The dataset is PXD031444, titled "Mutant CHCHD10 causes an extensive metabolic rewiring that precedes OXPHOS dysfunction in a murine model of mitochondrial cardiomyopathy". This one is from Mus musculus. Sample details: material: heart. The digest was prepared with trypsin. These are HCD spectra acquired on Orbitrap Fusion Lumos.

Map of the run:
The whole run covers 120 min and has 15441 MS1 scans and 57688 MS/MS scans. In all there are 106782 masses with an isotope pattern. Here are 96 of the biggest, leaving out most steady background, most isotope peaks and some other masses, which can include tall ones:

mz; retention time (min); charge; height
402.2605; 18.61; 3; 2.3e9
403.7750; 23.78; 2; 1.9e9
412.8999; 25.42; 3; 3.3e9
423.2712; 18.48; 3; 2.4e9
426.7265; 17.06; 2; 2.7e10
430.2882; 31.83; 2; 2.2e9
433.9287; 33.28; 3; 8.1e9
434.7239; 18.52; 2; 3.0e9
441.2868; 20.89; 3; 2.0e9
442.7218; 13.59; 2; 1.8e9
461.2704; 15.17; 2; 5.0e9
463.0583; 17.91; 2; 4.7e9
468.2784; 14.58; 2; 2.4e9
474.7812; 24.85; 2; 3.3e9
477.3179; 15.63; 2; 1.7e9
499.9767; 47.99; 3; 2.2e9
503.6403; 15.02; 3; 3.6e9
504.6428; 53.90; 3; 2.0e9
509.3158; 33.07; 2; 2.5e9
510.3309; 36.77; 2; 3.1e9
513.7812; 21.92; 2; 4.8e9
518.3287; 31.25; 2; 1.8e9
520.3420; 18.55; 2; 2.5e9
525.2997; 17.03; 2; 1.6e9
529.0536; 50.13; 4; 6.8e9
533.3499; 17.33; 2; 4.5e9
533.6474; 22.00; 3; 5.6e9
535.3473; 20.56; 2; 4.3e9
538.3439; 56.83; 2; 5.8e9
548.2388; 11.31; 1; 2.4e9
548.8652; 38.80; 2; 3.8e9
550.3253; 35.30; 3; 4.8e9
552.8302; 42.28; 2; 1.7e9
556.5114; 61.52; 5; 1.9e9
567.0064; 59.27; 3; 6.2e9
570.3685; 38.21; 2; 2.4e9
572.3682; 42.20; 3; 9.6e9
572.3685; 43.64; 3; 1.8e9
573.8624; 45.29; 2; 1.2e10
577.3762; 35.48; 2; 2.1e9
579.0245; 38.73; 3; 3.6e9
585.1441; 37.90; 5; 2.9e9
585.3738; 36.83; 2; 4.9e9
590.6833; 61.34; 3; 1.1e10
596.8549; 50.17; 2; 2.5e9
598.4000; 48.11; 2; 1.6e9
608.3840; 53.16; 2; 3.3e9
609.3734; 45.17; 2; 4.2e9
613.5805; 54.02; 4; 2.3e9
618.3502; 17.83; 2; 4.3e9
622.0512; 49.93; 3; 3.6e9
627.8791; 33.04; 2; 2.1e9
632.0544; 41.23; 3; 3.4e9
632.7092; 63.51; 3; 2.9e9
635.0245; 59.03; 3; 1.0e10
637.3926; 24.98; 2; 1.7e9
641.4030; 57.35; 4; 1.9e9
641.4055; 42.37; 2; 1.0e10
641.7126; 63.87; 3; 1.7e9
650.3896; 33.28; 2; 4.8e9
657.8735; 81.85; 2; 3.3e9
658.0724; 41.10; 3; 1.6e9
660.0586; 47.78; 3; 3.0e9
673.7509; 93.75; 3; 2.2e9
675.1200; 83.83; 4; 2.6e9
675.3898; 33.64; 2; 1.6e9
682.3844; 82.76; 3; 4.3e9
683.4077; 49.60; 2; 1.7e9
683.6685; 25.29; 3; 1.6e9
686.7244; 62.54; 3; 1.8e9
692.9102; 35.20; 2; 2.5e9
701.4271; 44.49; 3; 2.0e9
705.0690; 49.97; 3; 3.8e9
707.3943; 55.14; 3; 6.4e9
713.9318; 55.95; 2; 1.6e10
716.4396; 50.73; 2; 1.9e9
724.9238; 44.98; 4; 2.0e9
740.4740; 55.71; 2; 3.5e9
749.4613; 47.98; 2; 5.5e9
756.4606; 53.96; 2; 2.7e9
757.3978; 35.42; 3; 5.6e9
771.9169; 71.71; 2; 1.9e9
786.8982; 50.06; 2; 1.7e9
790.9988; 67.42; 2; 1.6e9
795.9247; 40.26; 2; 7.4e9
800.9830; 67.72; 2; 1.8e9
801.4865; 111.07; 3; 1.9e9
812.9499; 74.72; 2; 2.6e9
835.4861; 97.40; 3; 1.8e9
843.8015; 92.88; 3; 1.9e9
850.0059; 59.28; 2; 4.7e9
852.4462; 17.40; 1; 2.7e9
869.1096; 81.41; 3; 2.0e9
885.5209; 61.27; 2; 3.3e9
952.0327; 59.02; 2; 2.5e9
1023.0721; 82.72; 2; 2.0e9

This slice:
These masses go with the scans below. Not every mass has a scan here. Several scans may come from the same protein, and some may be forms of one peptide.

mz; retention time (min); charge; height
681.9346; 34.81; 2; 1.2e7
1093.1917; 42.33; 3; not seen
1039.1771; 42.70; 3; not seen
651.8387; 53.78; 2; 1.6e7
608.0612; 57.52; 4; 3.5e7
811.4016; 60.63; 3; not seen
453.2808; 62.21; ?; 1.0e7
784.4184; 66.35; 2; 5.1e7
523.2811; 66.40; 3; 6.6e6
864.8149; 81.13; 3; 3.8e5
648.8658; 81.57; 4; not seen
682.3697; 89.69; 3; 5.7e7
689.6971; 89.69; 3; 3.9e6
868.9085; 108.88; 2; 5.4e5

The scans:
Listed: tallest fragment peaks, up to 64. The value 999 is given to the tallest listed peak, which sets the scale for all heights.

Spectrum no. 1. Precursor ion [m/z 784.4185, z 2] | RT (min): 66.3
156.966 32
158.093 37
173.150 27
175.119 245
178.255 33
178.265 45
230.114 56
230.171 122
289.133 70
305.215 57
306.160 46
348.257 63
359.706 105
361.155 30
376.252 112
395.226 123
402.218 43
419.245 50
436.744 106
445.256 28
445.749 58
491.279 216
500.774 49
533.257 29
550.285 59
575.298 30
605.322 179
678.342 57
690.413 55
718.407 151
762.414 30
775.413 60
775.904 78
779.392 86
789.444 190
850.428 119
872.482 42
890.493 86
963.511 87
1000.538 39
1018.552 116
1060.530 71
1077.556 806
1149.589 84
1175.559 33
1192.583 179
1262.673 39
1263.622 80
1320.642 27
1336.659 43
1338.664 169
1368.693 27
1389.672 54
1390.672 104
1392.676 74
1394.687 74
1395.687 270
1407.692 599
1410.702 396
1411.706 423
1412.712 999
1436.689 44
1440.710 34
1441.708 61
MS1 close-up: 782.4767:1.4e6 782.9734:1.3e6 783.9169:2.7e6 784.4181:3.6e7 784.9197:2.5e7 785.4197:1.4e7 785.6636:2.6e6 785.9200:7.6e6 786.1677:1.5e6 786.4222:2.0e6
First choice: [TMTpro]-ADNLATQMLMR
Estimated confidence: high
Next best: none
Source protein: Sarcalumenin (Srl, Q7TQ48)
Explained peaks:
156.966 32 unknown
158.093 37 y1-NH3
173.150 27 unknown
175.119 245 y1
178.255 33 unknown
178.265 45 unknown
230.114 56 TQ internal
230.171 122 unknown
289.133 70 y2-NH3
305.215 57 tag ion
306.160 46 y2
348.257 63 a1
359.706 105 unknown
361.155 30 TQM internal
376.252 112 b1
395.226 123 unknown
402.218 43 y3-NH3
419.245 50 y3
436.744 106 unknown
445.256 28 unknown
445.749 58 unknown
491.279 216 b2
500.774 49 unknown
533.257 29 y4-NH3
550.285 59 y4
575.298 30 unknown
605.322 179 b3
678.342 57 y5
690.413 55 a4
718.407 151 b4
762.414 30 unknown
775.413 60 precursor-H2O 2+
775.904 78 precursor-NH3 2+
779.392 86 y6
789.444 190 b5
850.428 119 y7
872.482 42 b6-H2O
890.493 86 b6
963.511 87 y8
1000.538 39 b7-H2O
1018.552 116 b7
1060.530 71 y9-NH3
1077.556 806 y9
1149.589 84 b8
1175.559 33 y10-NH3
1192.583 179 y10
1262.673 39 b9
1263.622 80 unknown
1320.642 27 unknown
1336.659 43 unknown
1338.664 169 unknown
1368.693 27 unknown
1389.672 54 unknown
1390.672 104 unknown
1392.676 74 unknown
1394.687 74 unknown
1395.687 270 unknown
1407.692 599 unknown
1410.702 396 unknown
1411.706 423 unknown
1412.712 999 unknown
1436.689 44 unknown
1440.710 34 unknown
1441.708 61 unknown

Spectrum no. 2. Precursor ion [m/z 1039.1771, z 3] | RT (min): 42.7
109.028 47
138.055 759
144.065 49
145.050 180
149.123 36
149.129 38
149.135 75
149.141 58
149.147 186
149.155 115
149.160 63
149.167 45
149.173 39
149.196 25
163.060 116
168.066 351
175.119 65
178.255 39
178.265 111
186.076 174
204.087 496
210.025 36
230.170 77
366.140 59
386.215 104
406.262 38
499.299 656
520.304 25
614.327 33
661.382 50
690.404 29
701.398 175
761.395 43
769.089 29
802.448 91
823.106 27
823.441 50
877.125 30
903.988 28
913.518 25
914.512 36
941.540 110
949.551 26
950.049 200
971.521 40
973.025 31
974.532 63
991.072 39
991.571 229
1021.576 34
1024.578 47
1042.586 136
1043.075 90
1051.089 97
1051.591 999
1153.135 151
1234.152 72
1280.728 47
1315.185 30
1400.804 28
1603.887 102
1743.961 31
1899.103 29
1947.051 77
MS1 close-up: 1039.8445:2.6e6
First choice: [TMTpro]-TN[Glycan:HexNAc2Hex5]VSK[TMTpro]FDLPNR
Estimated confidence: fairly high
Next best: none
Source protein: Sarcalumenin (Srl, Q7TQ48)
Explained peaks:
109.028 47 unknown
138.055 759 HexNAc fragment oxonium
144.065 49 HexNAc fragment oxonium
145.050 180 unknown
149.123 36 unknown
149.129 38 unknown
149.135 75 unknown
149.141 58 unknown
149.147 186 unknown
149.155 115 unknown
149.160 63 unknown
149.167 45 unknown
149.173 39 unknown
149.196 25 unknown
163.060 116 unknown
168.066 351 HexNAc-2H2O oxonium
175.119 65 y1
178.255 39 unknown
178.265 111 unknown
186.076 174 HexNAc-H2O oxonium
204.087 496 HexNAc oxonium
210.025 36 unknown
230.170 77 unknown
366.140 59 HexHexNAc oxonium
386.215 104 y3
406.262 38 b1
499.299 656 y4
520.304 25 b2
614.327 33 y5
661.382 50 unknown
690.404 29 y9 2+
701.398 175 Y1 3+
761.395 43 y6
769.089 29 Y2 3+
802.448 91 unknown
823.106 27 Y3 3+
823.441 50 Y3 3+ isotope
877.125 30 Y4 3+
903.988 28 unknown
913.518 25 unknown
914.512 36 unknown
941.540 110 unknown
949.551 26 unknown
950.049 200 Y0 2+
971.521 40 unknown
973.025 31 unknown
974.532 63 unknown
991.072 39 unknown
991.571 229 unknown
1021.576 34 unknown
1024.578 47 unknown
1042.586 136 unknown
1043.075 90 unknown
1051.089 97 unknown
1051.591 999 Y1 2+
1153.135 151 Y2 2+
1234.152 72 Y3 2+
1280.728 47 y8
1315.185 30 Y4 2+
1400.804 28 b7
1603.887 102 unknown
1743.961 31 unknown
1899.103 29 Y0
1947.051 77 unknown

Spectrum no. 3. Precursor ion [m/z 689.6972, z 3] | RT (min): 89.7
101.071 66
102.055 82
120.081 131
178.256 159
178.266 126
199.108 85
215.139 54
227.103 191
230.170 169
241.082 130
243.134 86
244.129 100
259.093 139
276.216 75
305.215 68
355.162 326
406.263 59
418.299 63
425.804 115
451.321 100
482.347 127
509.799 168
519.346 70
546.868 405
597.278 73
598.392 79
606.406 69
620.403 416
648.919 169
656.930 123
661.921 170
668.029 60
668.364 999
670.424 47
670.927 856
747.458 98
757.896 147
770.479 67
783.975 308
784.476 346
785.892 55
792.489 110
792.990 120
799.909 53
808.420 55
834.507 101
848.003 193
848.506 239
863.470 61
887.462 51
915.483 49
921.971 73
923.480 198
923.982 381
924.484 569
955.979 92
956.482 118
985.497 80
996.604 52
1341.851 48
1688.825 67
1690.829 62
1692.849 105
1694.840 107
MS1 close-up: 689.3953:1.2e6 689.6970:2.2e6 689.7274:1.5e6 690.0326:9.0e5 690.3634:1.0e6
First choice: unidentified

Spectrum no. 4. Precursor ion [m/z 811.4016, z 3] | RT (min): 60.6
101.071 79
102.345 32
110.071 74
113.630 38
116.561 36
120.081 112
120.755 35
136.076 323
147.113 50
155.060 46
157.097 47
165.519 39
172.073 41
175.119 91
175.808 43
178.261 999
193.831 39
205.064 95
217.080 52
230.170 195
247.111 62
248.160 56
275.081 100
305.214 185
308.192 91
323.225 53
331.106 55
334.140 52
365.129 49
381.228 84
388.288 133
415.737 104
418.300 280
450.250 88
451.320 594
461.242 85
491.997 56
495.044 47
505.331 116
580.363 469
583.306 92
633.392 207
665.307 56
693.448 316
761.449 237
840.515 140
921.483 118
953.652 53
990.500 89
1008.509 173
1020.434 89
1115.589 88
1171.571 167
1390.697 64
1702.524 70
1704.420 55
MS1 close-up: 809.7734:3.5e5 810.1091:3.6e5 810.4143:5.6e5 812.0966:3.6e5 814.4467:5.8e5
First choice: [TMTpro]-LSQQC[Carbamidomethyl]SYM[Oxidation]GGC[Carbamidomethyl]FLEK[TMTpro]
Estimated confidence: high
Next best: none
Source protein: Sarcalumenin (Srl, Q7TQ48)
Explained peaks:
101.071 79 Q immonium
102.345 32 unknown
110.071 74 unknown
113.630 38 unknown
116.561 36 unknown
120.081 112 F immonium
120.755 35 unknown
136.076 323 Y immonium
147.113 50 unknown
155.060 46 unknown
157.097 47 unknown
165.519 39 unknown
172.073 41 unknown
175.119 91 unknown
175.808 43 unknown
178.261 999 unknown
193.831 39 unknown
205.064 95 M[Oxidation]G internal
217.080 52 unknown
230.170 195 unknown
247.111 62 unknown
248.160 56 unknown
275.081 100 GGC[Carbamidomethyl] internal
305.214 185 tag ion
308.192 91 unknown
323.225 53 unknown
331.106 55 unknown
334.140 52 unknown
365.129 49 GC[Carbamidomethyl]F internal
381.228 84 unknown
388.288 133 unknown
415.737 104 unknown
418.300 280 b1
450.250 88 unknown
451.320 594 y1
461.242 85 unknown
491.997 56 unknown
495.044 47 unknown
505.331 116 b2
580.363 469 y2
583.306 92 unknown
633.392 207 b3
665.307 56 unknown
693.448 316 y3
761.449 237 b4
840.515 140 y4
921.483 118 b5
953.652 53 unknown
990.500 89 b6-H2O
1008.509 173 b6
1020.434 89 unknown
1115.589 88 unknown
1171.571 167 b7
1390.697 64 unknown
1702.524 70 unknown
1704.420 55 unknown

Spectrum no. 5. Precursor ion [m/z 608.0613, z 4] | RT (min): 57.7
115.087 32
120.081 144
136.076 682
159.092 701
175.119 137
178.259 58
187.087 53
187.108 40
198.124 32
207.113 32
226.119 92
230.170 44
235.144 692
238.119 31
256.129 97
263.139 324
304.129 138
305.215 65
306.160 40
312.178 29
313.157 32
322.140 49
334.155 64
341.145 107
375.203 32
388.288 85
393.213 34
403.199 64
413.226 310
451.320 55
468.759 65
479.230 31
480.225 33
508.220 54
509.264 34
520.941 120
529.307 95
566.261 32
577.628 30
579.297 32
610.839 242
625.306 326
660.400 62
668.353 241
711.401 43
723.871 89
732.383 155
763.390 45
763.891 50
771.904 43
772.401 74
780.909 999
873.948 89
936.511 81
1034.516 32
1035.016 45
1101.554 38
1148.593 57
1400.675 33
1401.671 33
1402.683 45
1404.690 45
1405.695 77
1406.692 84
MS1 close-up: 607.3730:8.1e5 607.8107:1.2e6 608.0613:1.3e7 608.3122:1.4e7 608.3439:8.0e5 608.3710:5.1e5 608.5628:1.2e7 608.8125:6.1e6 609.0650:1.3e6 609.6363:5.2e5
First choice: VYVSSFWPQDYK[TMTpro]PDTHR
Estimated confidence: high
Next best: none
Source protein: Sarcalumenin (Srl, Q7TQ48)
Explained peaks:
115.087 32 unknown
120.081 144 F immonium
136.076 682 Y immonium
159.092 701 W immonium
175.119 137 y1
178.259 58 unknown
187.087 53 unknown
187.108 40 VS internal
198.124 32 PQ-CO internal
207.113 32 unknown
226.119 92 PQ internal
230.170 44 unknown
235.144 692 a2
238.119 31 unknown
256.129 97 unknown
263.139 324 b2
304.129 138 SSF-H2O internal
305.215 65 tag ion
306.160 40 FW-CO internal
312.178 29 y2
313.157 32 y5 2+
322.140 49 SSF internal
334.155 64 FW internal
341.145 107 PQD internal
375.203 32 unknown
388.288 85 unknown
393.213 34 unknown
403.199 64 unknown
413.226 310 y3
451.320 55 unknown
468.759 65 unknown
479.230 31 unknown
480.225 33 unknown
508.220 54 SSFW internal
509.264 34 unknown
520.941 120 y10 3+
529.307 95 y6 2+
566.261 32 unknown
577.628 30 unknown
579.297 32 unknown
610.839 242 y7 2+
625.306 326 y5
660.400 62 unknown
668.353 241 y8 2+
711.401 43 DYK[TMTpro] internal
723.871 89 y9-NH3 2+
732.383 155 y9 2+
763.390 45 unknown
763.891 50 unknown
771.904 43 y10-H2O 2+
772.401 74 y10-NH3 2+
780.909 999 y10 2+
873.948 89 y11 2+
936.511 81 PQDYK[TMTpro] internal
1034.516 32 y14 2+
1035.016 45 y14 2+ isotope
1101.554 38 unknown
1148.593 57 unknown
1400.675 33 unknown
1401.671 33 unknown
1402.683 45 unknown
1404.690 45 unknown
1405.695 77 unknown
1406.692 84 unknown

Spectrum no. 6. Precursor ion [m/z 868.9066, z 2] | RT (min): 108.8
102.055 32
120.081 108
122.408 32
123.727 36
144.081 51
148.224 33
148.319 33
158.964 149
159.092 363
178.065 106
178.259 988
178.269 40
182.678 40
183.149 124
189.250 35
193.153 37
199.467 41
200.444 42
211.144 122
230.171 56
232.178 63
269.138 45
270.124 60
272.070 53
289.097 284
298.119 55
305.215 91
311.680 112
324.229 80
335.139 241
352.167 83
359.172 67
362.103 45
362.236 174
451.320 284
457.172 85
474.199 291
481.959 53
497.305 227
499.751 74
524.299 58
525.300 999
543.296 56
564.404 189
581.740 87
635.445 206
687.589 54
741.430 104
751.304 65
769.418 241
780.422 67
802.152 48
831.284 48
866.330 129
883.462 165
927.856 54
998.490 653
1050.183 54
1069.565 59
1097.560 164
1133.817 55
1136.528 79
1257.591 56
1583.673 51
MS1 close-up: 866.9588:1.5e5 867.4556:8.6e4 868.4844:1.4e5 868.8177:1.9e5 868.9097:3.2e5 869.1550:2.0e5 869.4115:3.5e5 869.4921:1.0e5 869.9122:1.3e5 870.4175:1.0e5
First choice: [TMTpro]-GYPFNDVC[Carbamidomethyl]QWF
Estimated confidence: high
Next best: none
Source protein: Sarcalumenin (Srl, Q7TQ48)
Explained peaks:
102.055 32 unknown
120.081 108 F immonium
122.408 32 unknown
123.727 36 unknown
144.081 51 unknown
148.224 33 unknown
148.319 33 unknown
158.964 149 unknown
159.092 363 W immonium
178.065 106 unknown
178.259 988 unknown
178.269 40 unknown
182.678 40 unknown
183.149 124 unknown
189.250 35 unknown
193.153 37 unknown
199.467 41 unknown
200.444 42 unknown
211.144 122 unknown
230.171 56 unknown
232.178 63 unknown
269.138 45 unknown
270.124 60 unknown
272.070 53 unknown
289.097 284 unknown
298.119 55 unknown
305.215 91 tag ion
311.680 112 unknown
324.229 80 unknown
335.139 241 unknown
352.167 83 y2
359.172 67 PFN internal
362.103 45 unknown
362.236 174 b1
451.320 284 unknown
457.172 85 unknown
474.199 291 PFND internal
481.959 53 unknown
497.305 227 a2
499.751 74 unknown
524.299 58 unknown
525.300 999 b2
543.296 56 unknown
564.404 189 unknown
581.740 87 unknown
635.445 206 unknown
687.589 54 unknown
741.430 104 a4
751.304 65 unknown
769.418 241 b4
780.422 67 unknown
802.152 48 unknown
831.284 48 unknown
866.330 129 unknown
883.462 165 b5
927.856 54 unknown
998.490 653 b6
1050.183 54 unknown
1069.565 59 a7
1097.560 164 b7
1133.817 55 unknown
1136.528 79 unknown
1257.591 56 b8
1583.673 51 unknown

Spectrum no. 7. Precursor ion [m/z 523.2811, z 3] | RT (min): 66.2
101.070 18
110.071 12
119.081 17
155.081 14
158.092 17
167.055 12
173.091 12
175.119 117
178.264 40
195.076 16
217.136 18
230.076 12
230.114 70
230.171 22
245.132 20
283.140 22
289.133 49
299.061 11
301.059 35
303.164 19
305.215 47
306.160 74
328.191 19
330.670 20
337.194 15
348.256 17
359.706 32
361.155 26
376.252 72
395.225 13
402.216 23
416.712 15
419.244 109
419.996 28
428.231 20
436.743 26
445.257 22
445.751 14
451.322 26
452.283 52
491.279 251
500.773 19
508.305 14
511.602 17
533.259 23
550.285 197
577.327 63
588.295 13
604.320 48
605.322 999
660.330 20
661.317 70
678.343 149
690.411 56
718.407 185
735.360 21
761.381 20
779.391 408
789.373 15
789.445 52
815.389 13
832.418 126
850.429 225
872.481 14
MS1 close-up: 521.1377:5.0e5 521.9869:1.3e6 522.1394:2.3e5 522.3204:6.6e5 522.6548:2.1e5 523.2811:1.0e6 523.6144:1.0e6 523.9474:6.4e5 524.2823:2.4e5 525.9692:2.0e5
Same neutral mass as scan 1, at another charge and at about the same time. Recurring here: that scan's b5, y1, y2, y3, y4, y5, y6 and y7.
First choice: [TMTpro]-ADNLATQMLMR
Estimated confidence: high
Next best: none
Source protein: Sarcalumenin (Srl, Q7TQ48)
Explained peaks:
101.070 18 Q immonium
110.071 12 unknown
119.081 17 unknown
155.081 14 AT-H2O internal
158.092 17 y1-NH3
167.055 12 unknown
173.091 12 AT internal
175.119 117 y1
178.264 40 unknown
195.076 16 unknown
217.136 18 ML-CO internal
230.076 12 DN internal
230.114 70 TQ internal
230.171 22 unknown
245.132 20 ML internal
283.140 22 unknown
289.133 49 y2-NH3
299.061 11 unknown
301.059 35 unknown
303.164 19 unknown
305.215 47 tag ion
306.160 74 y2
328.191 19 unknown
330.670 20 unknown
337.194 15 unknown
348.256 17 a1
359.706 32 unknown
361.155 26 TQM internal
376.252 72 b1
395.225 13 unknown
402.216 23 y3-NH3
416.712 15 y7-H2O 2+
419.244 109 y3
419.996 28 unknown
428.231 20 unknown
436.743 26 unknown
445.257 22 unknown
445.751 14 unknown
451.322 26 unknown
452.283 52 unknown
491.279 251 b2
500.773 19 unknown
508.305 14 unknown
511.602 17 unknown
533.259 23 y4-NH3
550.285 197 y4
577.327 63 a3
588.295 13 b3-NH3
604.320 48 unknown
605.322 999 b3
660.330 20 unknown
661.317 70 y5-NH3
678.343 149 y5
690.411 56 a4
718.407 185 b4
735.360 21 unknown
761.381 20 y6-H2O
779.391 408 y6
789.373 15 unknown
789.445 52 b5
815.389 13 unknown
832.418 126 y7-H2O
850.429 225 y7
872.481 14 b6-H2O

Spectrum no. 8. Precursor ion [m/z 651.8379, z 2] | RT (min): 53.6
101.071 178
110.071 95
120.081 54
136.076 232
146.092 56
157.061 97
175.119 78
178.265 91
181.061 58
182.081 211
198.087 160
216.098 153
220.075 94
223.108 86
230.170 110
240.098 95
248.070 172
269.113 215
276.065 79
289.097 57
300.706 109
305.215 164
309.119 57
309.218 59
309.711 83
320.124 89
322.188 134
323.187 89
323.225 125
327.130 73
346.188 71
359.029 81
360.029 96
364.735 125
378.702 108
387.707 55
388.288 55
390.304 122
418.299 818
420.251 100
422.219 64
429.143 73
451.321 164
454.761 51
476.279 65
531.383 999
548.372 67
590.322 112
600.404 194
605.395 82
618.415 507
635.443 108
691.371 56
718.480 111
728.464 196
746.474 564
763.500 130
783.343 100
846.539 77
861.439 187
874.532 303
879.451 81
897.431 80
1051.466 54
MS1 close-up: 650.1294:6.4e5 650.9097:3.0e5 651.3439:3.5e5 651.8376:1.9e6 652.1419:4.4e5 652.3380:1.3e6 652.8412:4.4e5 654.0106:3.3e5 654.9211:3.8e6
First choice: [TMTpro]-LLSQQC[Carbamidomethyl]SY
Estimated confidence: high
Next best: none
Source protein: Sarcalumenin (Srl, Q7TQ48)
Explained peaks:
101.071 178 Q immonium
110.071 95 unknown
120.081 54 unknown
136.076 232 Y immonium
146.092 56 unknown
157.061 97 unknown
175.119 78 unknown
178.265 91 unknown
181.061 58 unknown
182.081 211 y1
198.087 160 SQ-H2O internal
216.098 153 SQ internal
220.075 94 C[Carbamidomethyl]S-CO internal
223.108 86 unknown
230.170 110 unknown
240.098 95 unknown
248.070 172 C[Carbamidomethyl]S internal
269.113 215 y2
276.065 79 unknown
289.097 57 QC[Carbamidomethyl] internal
300.706 109 unknown
305.215 164 tag ion
309.119 57 unknown
309.218 59 unknown
309.711 83 unknown
320.124 89 unknown
322.188 134 unknown
323.187 89 unknown
323.225 125 unknown
327.130 73 unknown
346.188 71 unknown
359.029 81 unknown
360.029 96 unknown
364.735 125 unknown
378.702 108 unknown
387.707 55 unknown
388.288 55 unknown
390.304 122 a1
418.299 818 b1
420.251 100 unknown
422.219 64 unknown
429.143 73 y3
451.321 164 unknown
454.761 51 unknown
476.279 65 unknown
531.383 999 b2
548.372 67 unknown
590.322 112 unknown
600.404 194 b3-H2O
605.395 82 unknown
618.415 507 b3
635.443 108 unknown
691.371 56 unknown
718.480 111 a4
728.464 196 b4-H2O
746.474 564 b4
763.500 130 unknown
783.343 100 unknown
846.539 77 a5
861.439 187 unknown
874.532 303 b5
879.451 81 unknown
897.431 80 unknown
1051.466 54 unknown

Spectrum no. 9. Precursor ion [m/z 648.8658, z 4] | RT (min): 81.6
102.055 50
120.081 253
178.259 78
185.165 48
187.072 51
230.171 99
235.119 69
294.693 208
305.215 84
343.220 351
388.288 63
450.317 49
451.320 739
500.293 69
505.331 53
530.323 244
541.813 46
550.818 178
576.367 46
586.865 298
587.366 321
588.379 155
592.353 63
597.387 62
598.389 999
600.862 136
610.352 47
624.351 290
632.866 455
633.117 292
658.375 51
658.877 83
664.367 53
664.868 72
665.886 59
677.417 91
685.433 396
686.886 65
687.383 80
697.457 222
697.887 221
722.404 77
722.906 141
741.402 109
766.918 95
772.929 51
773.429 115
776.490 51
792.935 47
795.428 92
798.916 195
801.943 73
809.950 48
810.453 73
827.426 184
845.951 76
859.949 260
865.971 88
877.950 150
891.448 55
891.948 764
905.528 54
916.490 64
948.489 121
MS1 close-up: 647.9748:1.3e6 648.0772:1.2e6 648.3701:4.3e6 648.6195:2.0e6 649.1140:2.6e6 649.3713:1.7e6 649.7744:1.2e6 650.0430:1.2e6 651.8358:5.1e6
First choice: [TMTpro]-DK[TMTpro]M[Oxidation]TFFSDGELVFK[TMTpro]
Estimated confidence: fairly high
Next best: none
Source protein: Sarcalumenin (Srl, Q7TQ48)
Explained peaks:
102.055 50 E immonium
120.081 253 F immonium
178.259 78 unknown
185.165 48 unknown
187.072 51 GE internal
230.171 99 unknown
235.119 69 unknown
294.693 208 unknown
305.215 84 tag ion
343.220 351 unknown
388.288 63 unknown
450.317 49 unknown
451.320 739 y1
500.293 69 b3 2+
505.331 53 unknown
530.323 244 unknown
541.813 46 b4-H2O 2+
550.818 178 b4 2+
576.367 46 unknown
586.865 298 unknown
587.366 321 unknown
588.379 155 unknown
592.353 63 unknown
597.387 62 unknown
598.389 999 y2
600.862 136 unknown
610.352 47 unknown
624.351 290 b5 2+
632.866 455 unknown
633.117 292 unknown
658.375 51 unknown
658.877 83 unknown
664.367 53 y9-H2O 2+
664.868 72 y9-H2O 2+ isotope
665.886 59 unknown
677.417 91 unknown
685.433 396 unknown
686.886 65 unknown
687.383 80 unknown
697.457 222 y3
697.887 221 b6 2+
722.404 77 unknown
722.906 141 unknown
741.402 109 b7 2+
766.918 95 unknown
772.929 51 unknown
773.429 115 unknown
776.490 51 unknown
792.935 47 unknown
795.428 92 unknown
798.916 195 b8 2+
801.943 73 unknown
809.950 48 unknown
810.453 73 unknown
827.426 184 b9 2+
845.951 76 unknown
859.949 260 unknown
865.971 88 unknown
877.950 150 unknown
891.448 55 unknown
891.948 764 b10 2+
905.528 54 unknown
916.490 64 unknown
948.489 121 b11 2+

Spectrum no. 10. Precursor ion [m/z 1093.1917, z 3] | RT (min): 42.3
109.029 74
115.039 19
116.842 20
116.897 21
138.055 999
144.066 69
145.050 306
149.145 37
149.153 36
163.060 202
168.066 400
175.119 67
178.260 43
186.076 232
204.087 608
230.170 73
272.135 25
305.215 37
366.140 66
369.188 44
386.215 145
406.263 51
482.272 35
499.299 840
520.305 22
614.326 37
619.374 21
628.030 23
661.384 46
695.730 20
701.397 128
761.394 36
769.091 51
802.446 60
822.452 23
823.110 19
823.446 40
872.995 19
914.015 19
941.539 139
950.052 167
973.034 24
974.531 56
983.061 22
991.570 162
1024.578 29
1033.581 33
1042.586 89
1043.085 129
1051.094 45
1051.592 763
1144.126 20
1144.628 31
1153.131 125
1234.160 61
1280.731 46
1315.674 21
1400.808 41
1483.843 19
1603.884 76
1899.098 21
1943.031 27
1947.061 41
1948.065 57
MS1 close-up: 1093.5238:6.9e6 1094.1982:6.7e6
First choice: [TMTpro]-TN[Glycan:HexNAc2Hex6]VSK[TMTpro]FDLPNR
Estimated confidence: fairly high
Next best: none
Source protein: Sarcalumenin (Srl, Q7TQ48)
Explained peaks:
109.029 74 unknown
115.039 19 unknown
116.842 20 unknown
116.897 21 unknown
138.055 999 HexNAc fragment oxonium
144.066 69 HexNAc fragment oxonium
145.050 306 unknown
149.145 37 unknown
149.153 36 unknown
163.060 202 unknown
168.066 400 HexNAc-2H2O oxonium
175.119 67 y1
178.260 43 unknown
186.076 232 HexNAc-H2O oxonium
204.087 608 HexNAc oxonium
230.170 73 unknown
272.135 25 y2-NH3
305.215 37 tag ion
366.140 66 HexHexNAc oxonium
369.188 44 y3-NH3
386.215 145 y3
406.263 51 b1
482.272 35 y4-NH3
499.299 840 y4
520.305 22 b2
614.326 37 y5
619.374 21 b3
628.030 23 unknown
661.384 46 unknown
695.730 20 unknown
701.397 128 Y1 3+
761.394 36 y6
769.091 51 Y2 3+
802.446 60 unknown
822.452 23 unknown
823.110 19 Y3 3+
823.446 40 Y3 3+ isotope
872.995 19 unknown
914.015 19 unknown
941.539 139 unknown
950.052 167 Y0 2+
973.034 24 unknown
974.531 56 unknown
983.061 22 unknown
991.570 162 unknown
1024.578 29 unknown
1033.581 33 unknown
1042.586 89 unknown
1043.085 129 unknown
1051.094 45 unknown
1051.592 763 Y1 2+
1144.126 20 unknown
1144.628 31 unknown
1153.131 125 Y2 2+
1234.160 61 Y3 2+
1280.731 46 y8
1315.674 21 unknown
1400.808 41 b7
1483.843 19 unknown
1603.884 76 unknown
1899.098 21 Y0
1943.031 27 unknown
1947.061 41 unknown
1948.065 57 unknown

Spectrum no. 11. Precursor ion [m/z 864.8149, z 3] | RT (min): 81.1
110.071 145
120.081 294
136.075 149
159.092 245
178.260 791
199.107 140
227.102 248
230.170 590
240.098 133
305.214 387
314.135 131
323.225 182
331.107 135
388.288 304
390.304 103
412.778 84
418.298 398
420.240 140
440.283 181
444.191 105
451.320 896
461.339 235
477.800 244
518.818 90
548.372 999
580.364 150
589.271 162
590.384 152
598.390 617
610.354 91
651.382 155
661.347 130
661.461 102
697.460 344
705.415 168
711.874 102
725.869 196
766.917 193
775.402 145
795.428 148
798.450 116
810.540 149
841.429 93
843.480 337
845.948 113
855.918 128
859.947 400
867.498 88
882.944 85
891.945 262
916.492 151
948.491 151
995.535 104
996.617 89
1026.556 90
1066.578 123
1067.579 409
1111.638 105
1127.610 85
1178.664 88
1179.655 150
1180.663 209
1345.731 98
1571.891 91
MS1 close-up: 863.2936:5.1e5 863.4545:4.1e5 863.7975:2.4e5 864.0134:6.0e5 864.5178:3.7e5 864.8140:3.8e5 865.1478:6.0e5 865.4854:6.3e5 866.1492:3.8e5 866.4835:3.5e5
The same neutral mass as scan 9, in a different charge state and at about the same time. The peaks in common include scan 9's b10 2+, b11 2+, y1, y2 and y3.
First choice: [TMTpro]-DK[TMTpro]M[Oxidation]TFFSDGELVFK[TMTpro]
Estimated confidence: high
Next best: none
Source protein: Sarcalumenin (Srl, Q7TQ48)
Explained peaks:
110.071 145 unknown
120.081 294 F immonium
136.075 149 unknown
159.092 245 unknown
178.260 791 unknown
199.107 140 unknown
227.102 248 unknown
230.170 590 unknown
240.098 133 unknown
305.214 387 tag ion
314.135 131 unknown
323.225 182 unknown
331.107 135 unknown
388.288 304 unknown
390.304 103 unknown
412.778 84 unknown
418.298 398 unknown
420.240 140 b1
440.283 181 unknown
444.191 105 unknown
451.320 896 y1
461.339 235 unknown
477.800 244 unknown
518.818 90 unknown
548.372 999 unknown
580.364 150 unknown
589.271 162 unknown
590.384 152 unknown
598.390 617 y2
610.354 91 unknown
651.382 155 unknown
661.347 130 unknown
661.461 102 unknown
697.460 344 y3
705.415 168 unknown
711.874 102 unknown
725.869 196 unknown
766.917 193 unknown
775.402 145 unknown
795.428 148 unknown
798.450 116 unknown
810.540 149 y4
841.429 93 unknown
843.480 337 precursor-CH4SO 3+
845.948 113 unknown
855.918 128 unknown
859.947 400 unknown
867.498 88 unknown
882.944 85 b10-H2O 2+
891.945 262 b10 2+
916.492 151 unknown
948.491 151 b11 2+
995.535 104 unknown
996.617 89 y6
1026.556 90 unknown
1066.578 123 unknown
1067.579 409 unknown
1111.638 105 y7
1127.610 85 unknown
1178.664 88 unknown
1179.655 150 unknown
1180.663 209 y8-H2O
1345.731 98 y9
1571.891 91 unknown

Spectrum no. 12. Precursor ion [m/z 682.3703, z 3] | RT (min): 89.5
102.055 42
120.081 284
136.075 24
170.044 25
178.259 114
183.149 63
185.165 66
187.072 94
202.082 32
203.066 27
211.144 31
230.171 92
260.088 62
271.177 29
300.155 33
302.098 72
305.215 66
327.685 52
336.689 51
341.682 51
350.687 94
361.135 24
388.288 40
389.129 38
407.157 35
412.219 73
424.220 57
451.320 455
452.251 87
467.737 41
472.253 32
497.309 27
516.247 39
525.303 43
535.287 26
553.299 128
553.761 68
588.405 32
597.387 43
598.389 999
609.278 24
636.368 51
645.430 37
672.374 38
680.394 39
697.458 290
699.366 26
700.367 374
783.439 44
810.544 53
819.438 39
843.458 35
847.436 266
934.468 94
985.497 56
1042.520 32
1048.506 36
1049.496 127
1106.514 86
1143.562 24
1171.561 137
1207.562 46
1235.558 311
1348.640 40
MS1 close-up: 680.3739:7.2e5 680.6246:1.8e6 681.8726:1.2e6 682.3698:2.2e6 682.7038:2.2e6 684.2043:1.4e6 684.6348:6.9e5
Relative to scan 11, the neutral mass is about 547.33 Da lighter. Recurring here: scan 11's y1, y2, y3 and y4.
First choice: [TMTpro]-M[Oxidation]TFFSDGELVFK[TMTpro]
Estimated confidence: high
Next best: none
Source protein: Sarcalumenin (Srl, Q7TQ48)
Explained peaks:
102.055 42 E immonium
120.081 284 F immonium
136.075 24 unknown
170.044 25 unknown
178.259 114 unknown
183.149 63 unknown
185.165 66 unknown
187.072 94 GE internal
202.082 32 unknown
203.066 27 SD internal
211.144 31 unknown
230.171 92 unknown
260.088 62 SDG internal
271.177 29 unknown
300.155 33 GEL internal
302.098 72 DGE internal
305.215 66 tag ion
327.685 52 unknown
336.689 51 unknown
341.682 51 unknown
350.687 94 unknown
361.135 24 unknown
388.288 40 unknown
389.129 38 SDGE internal
407.157 35 FSDG internal
412.219 73 unknown
424.220 57 unknown
451.320 455 y1
452.251 87 b1
467.737 41 unknown
472.253 32 unknown
497.309 27 unknown
516.247 39 unknown
525.303 43 a2
535.287 26 b2-H2O
553.299 128 b2
553.761 68 unknown
588.405 32 unknown
597.387 43 unknown
598.389 999 y2
609.278 24 unknown
636.368 51 b3-CH4SO
645.430 37 unknown
672.374 38 a3
680.394 39 unknown
697.458 290 y3
699.366 26 unknown
700.367 374 b3
783.439 44 b4-CH4SO
810.544 53 y4
819.438 39 a4
843.458 35 unknown
847.436 266 b4
934.468 94 b5
985.497 56 b6-CH4SO
1042.520 32 b7-CH4SO
1048.506 36 unknown
1049.496 127 b6
1106.514 86 b7
1143.562 24 unknown
1171.561 137 b8-CH4SO
1207.562 46 a8
1235.558 311 b8
1348.640 40 b9

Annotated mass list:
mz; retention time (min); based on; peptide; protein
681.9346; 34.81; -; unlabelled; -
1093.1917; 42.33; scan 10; [TMTpro]-TN[Glycan:HexNAc2Hex6]VSK[TMTpro]FDLPNR; Srl
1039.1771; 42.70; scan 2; [TMTpro]-TN[Glycan:HexNAc2Hex5]VSK[TMTpro]FDLPNR; Srl
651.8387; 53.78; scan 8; [TMTpro]-LLSQQC[Carbamidomethyl]SY; Srl
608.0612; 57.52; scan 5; VYVSSFWPQDYK[TMTpro]PDTHR; Srl
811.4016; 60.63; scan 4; [TMTpro]-LSQQC[Carbamidomethyl]SYM[Oxidation]GGC[Carbamidomethyl]FLEK[TMTpro]; Srl
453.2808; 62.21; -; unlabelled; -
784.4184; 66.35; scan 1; [TMTpro]-ADNLATQMLMR; Srl
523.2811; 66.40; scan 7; [TMTpro]-ADNLATQMLMR; Srl
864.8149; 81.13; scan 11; [TMTpro]-DK[TMTpro]M[Oxidation]TFFSDGELVFK[TMTpro]; Srl
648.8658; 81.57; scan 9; [TMTpro]-DK[TMTpro]M[Oxidation]TFFSDGELVFK[TMTpro]; Srl
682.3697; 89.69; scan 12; [TMTpro]-M[Oxidation]TFFSDGELVFK[TMTpro]; Srl
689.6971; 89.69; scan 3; unlabelled; -
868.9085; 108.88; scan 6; [TMTpro]-GYPFNDVC[Carbamidomethyl]QWF; Srl

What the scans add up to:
- Scans 1, 2, 4, 5, 6, 7, 8, 9, 10, 11 and 12: 8 peptides of Sarcalumenin (Srl, Q7TQ48). These scans cover residues 203-213, 256-266, 287-303, 355-368, 387-397 and 414-429 of its 472 residues.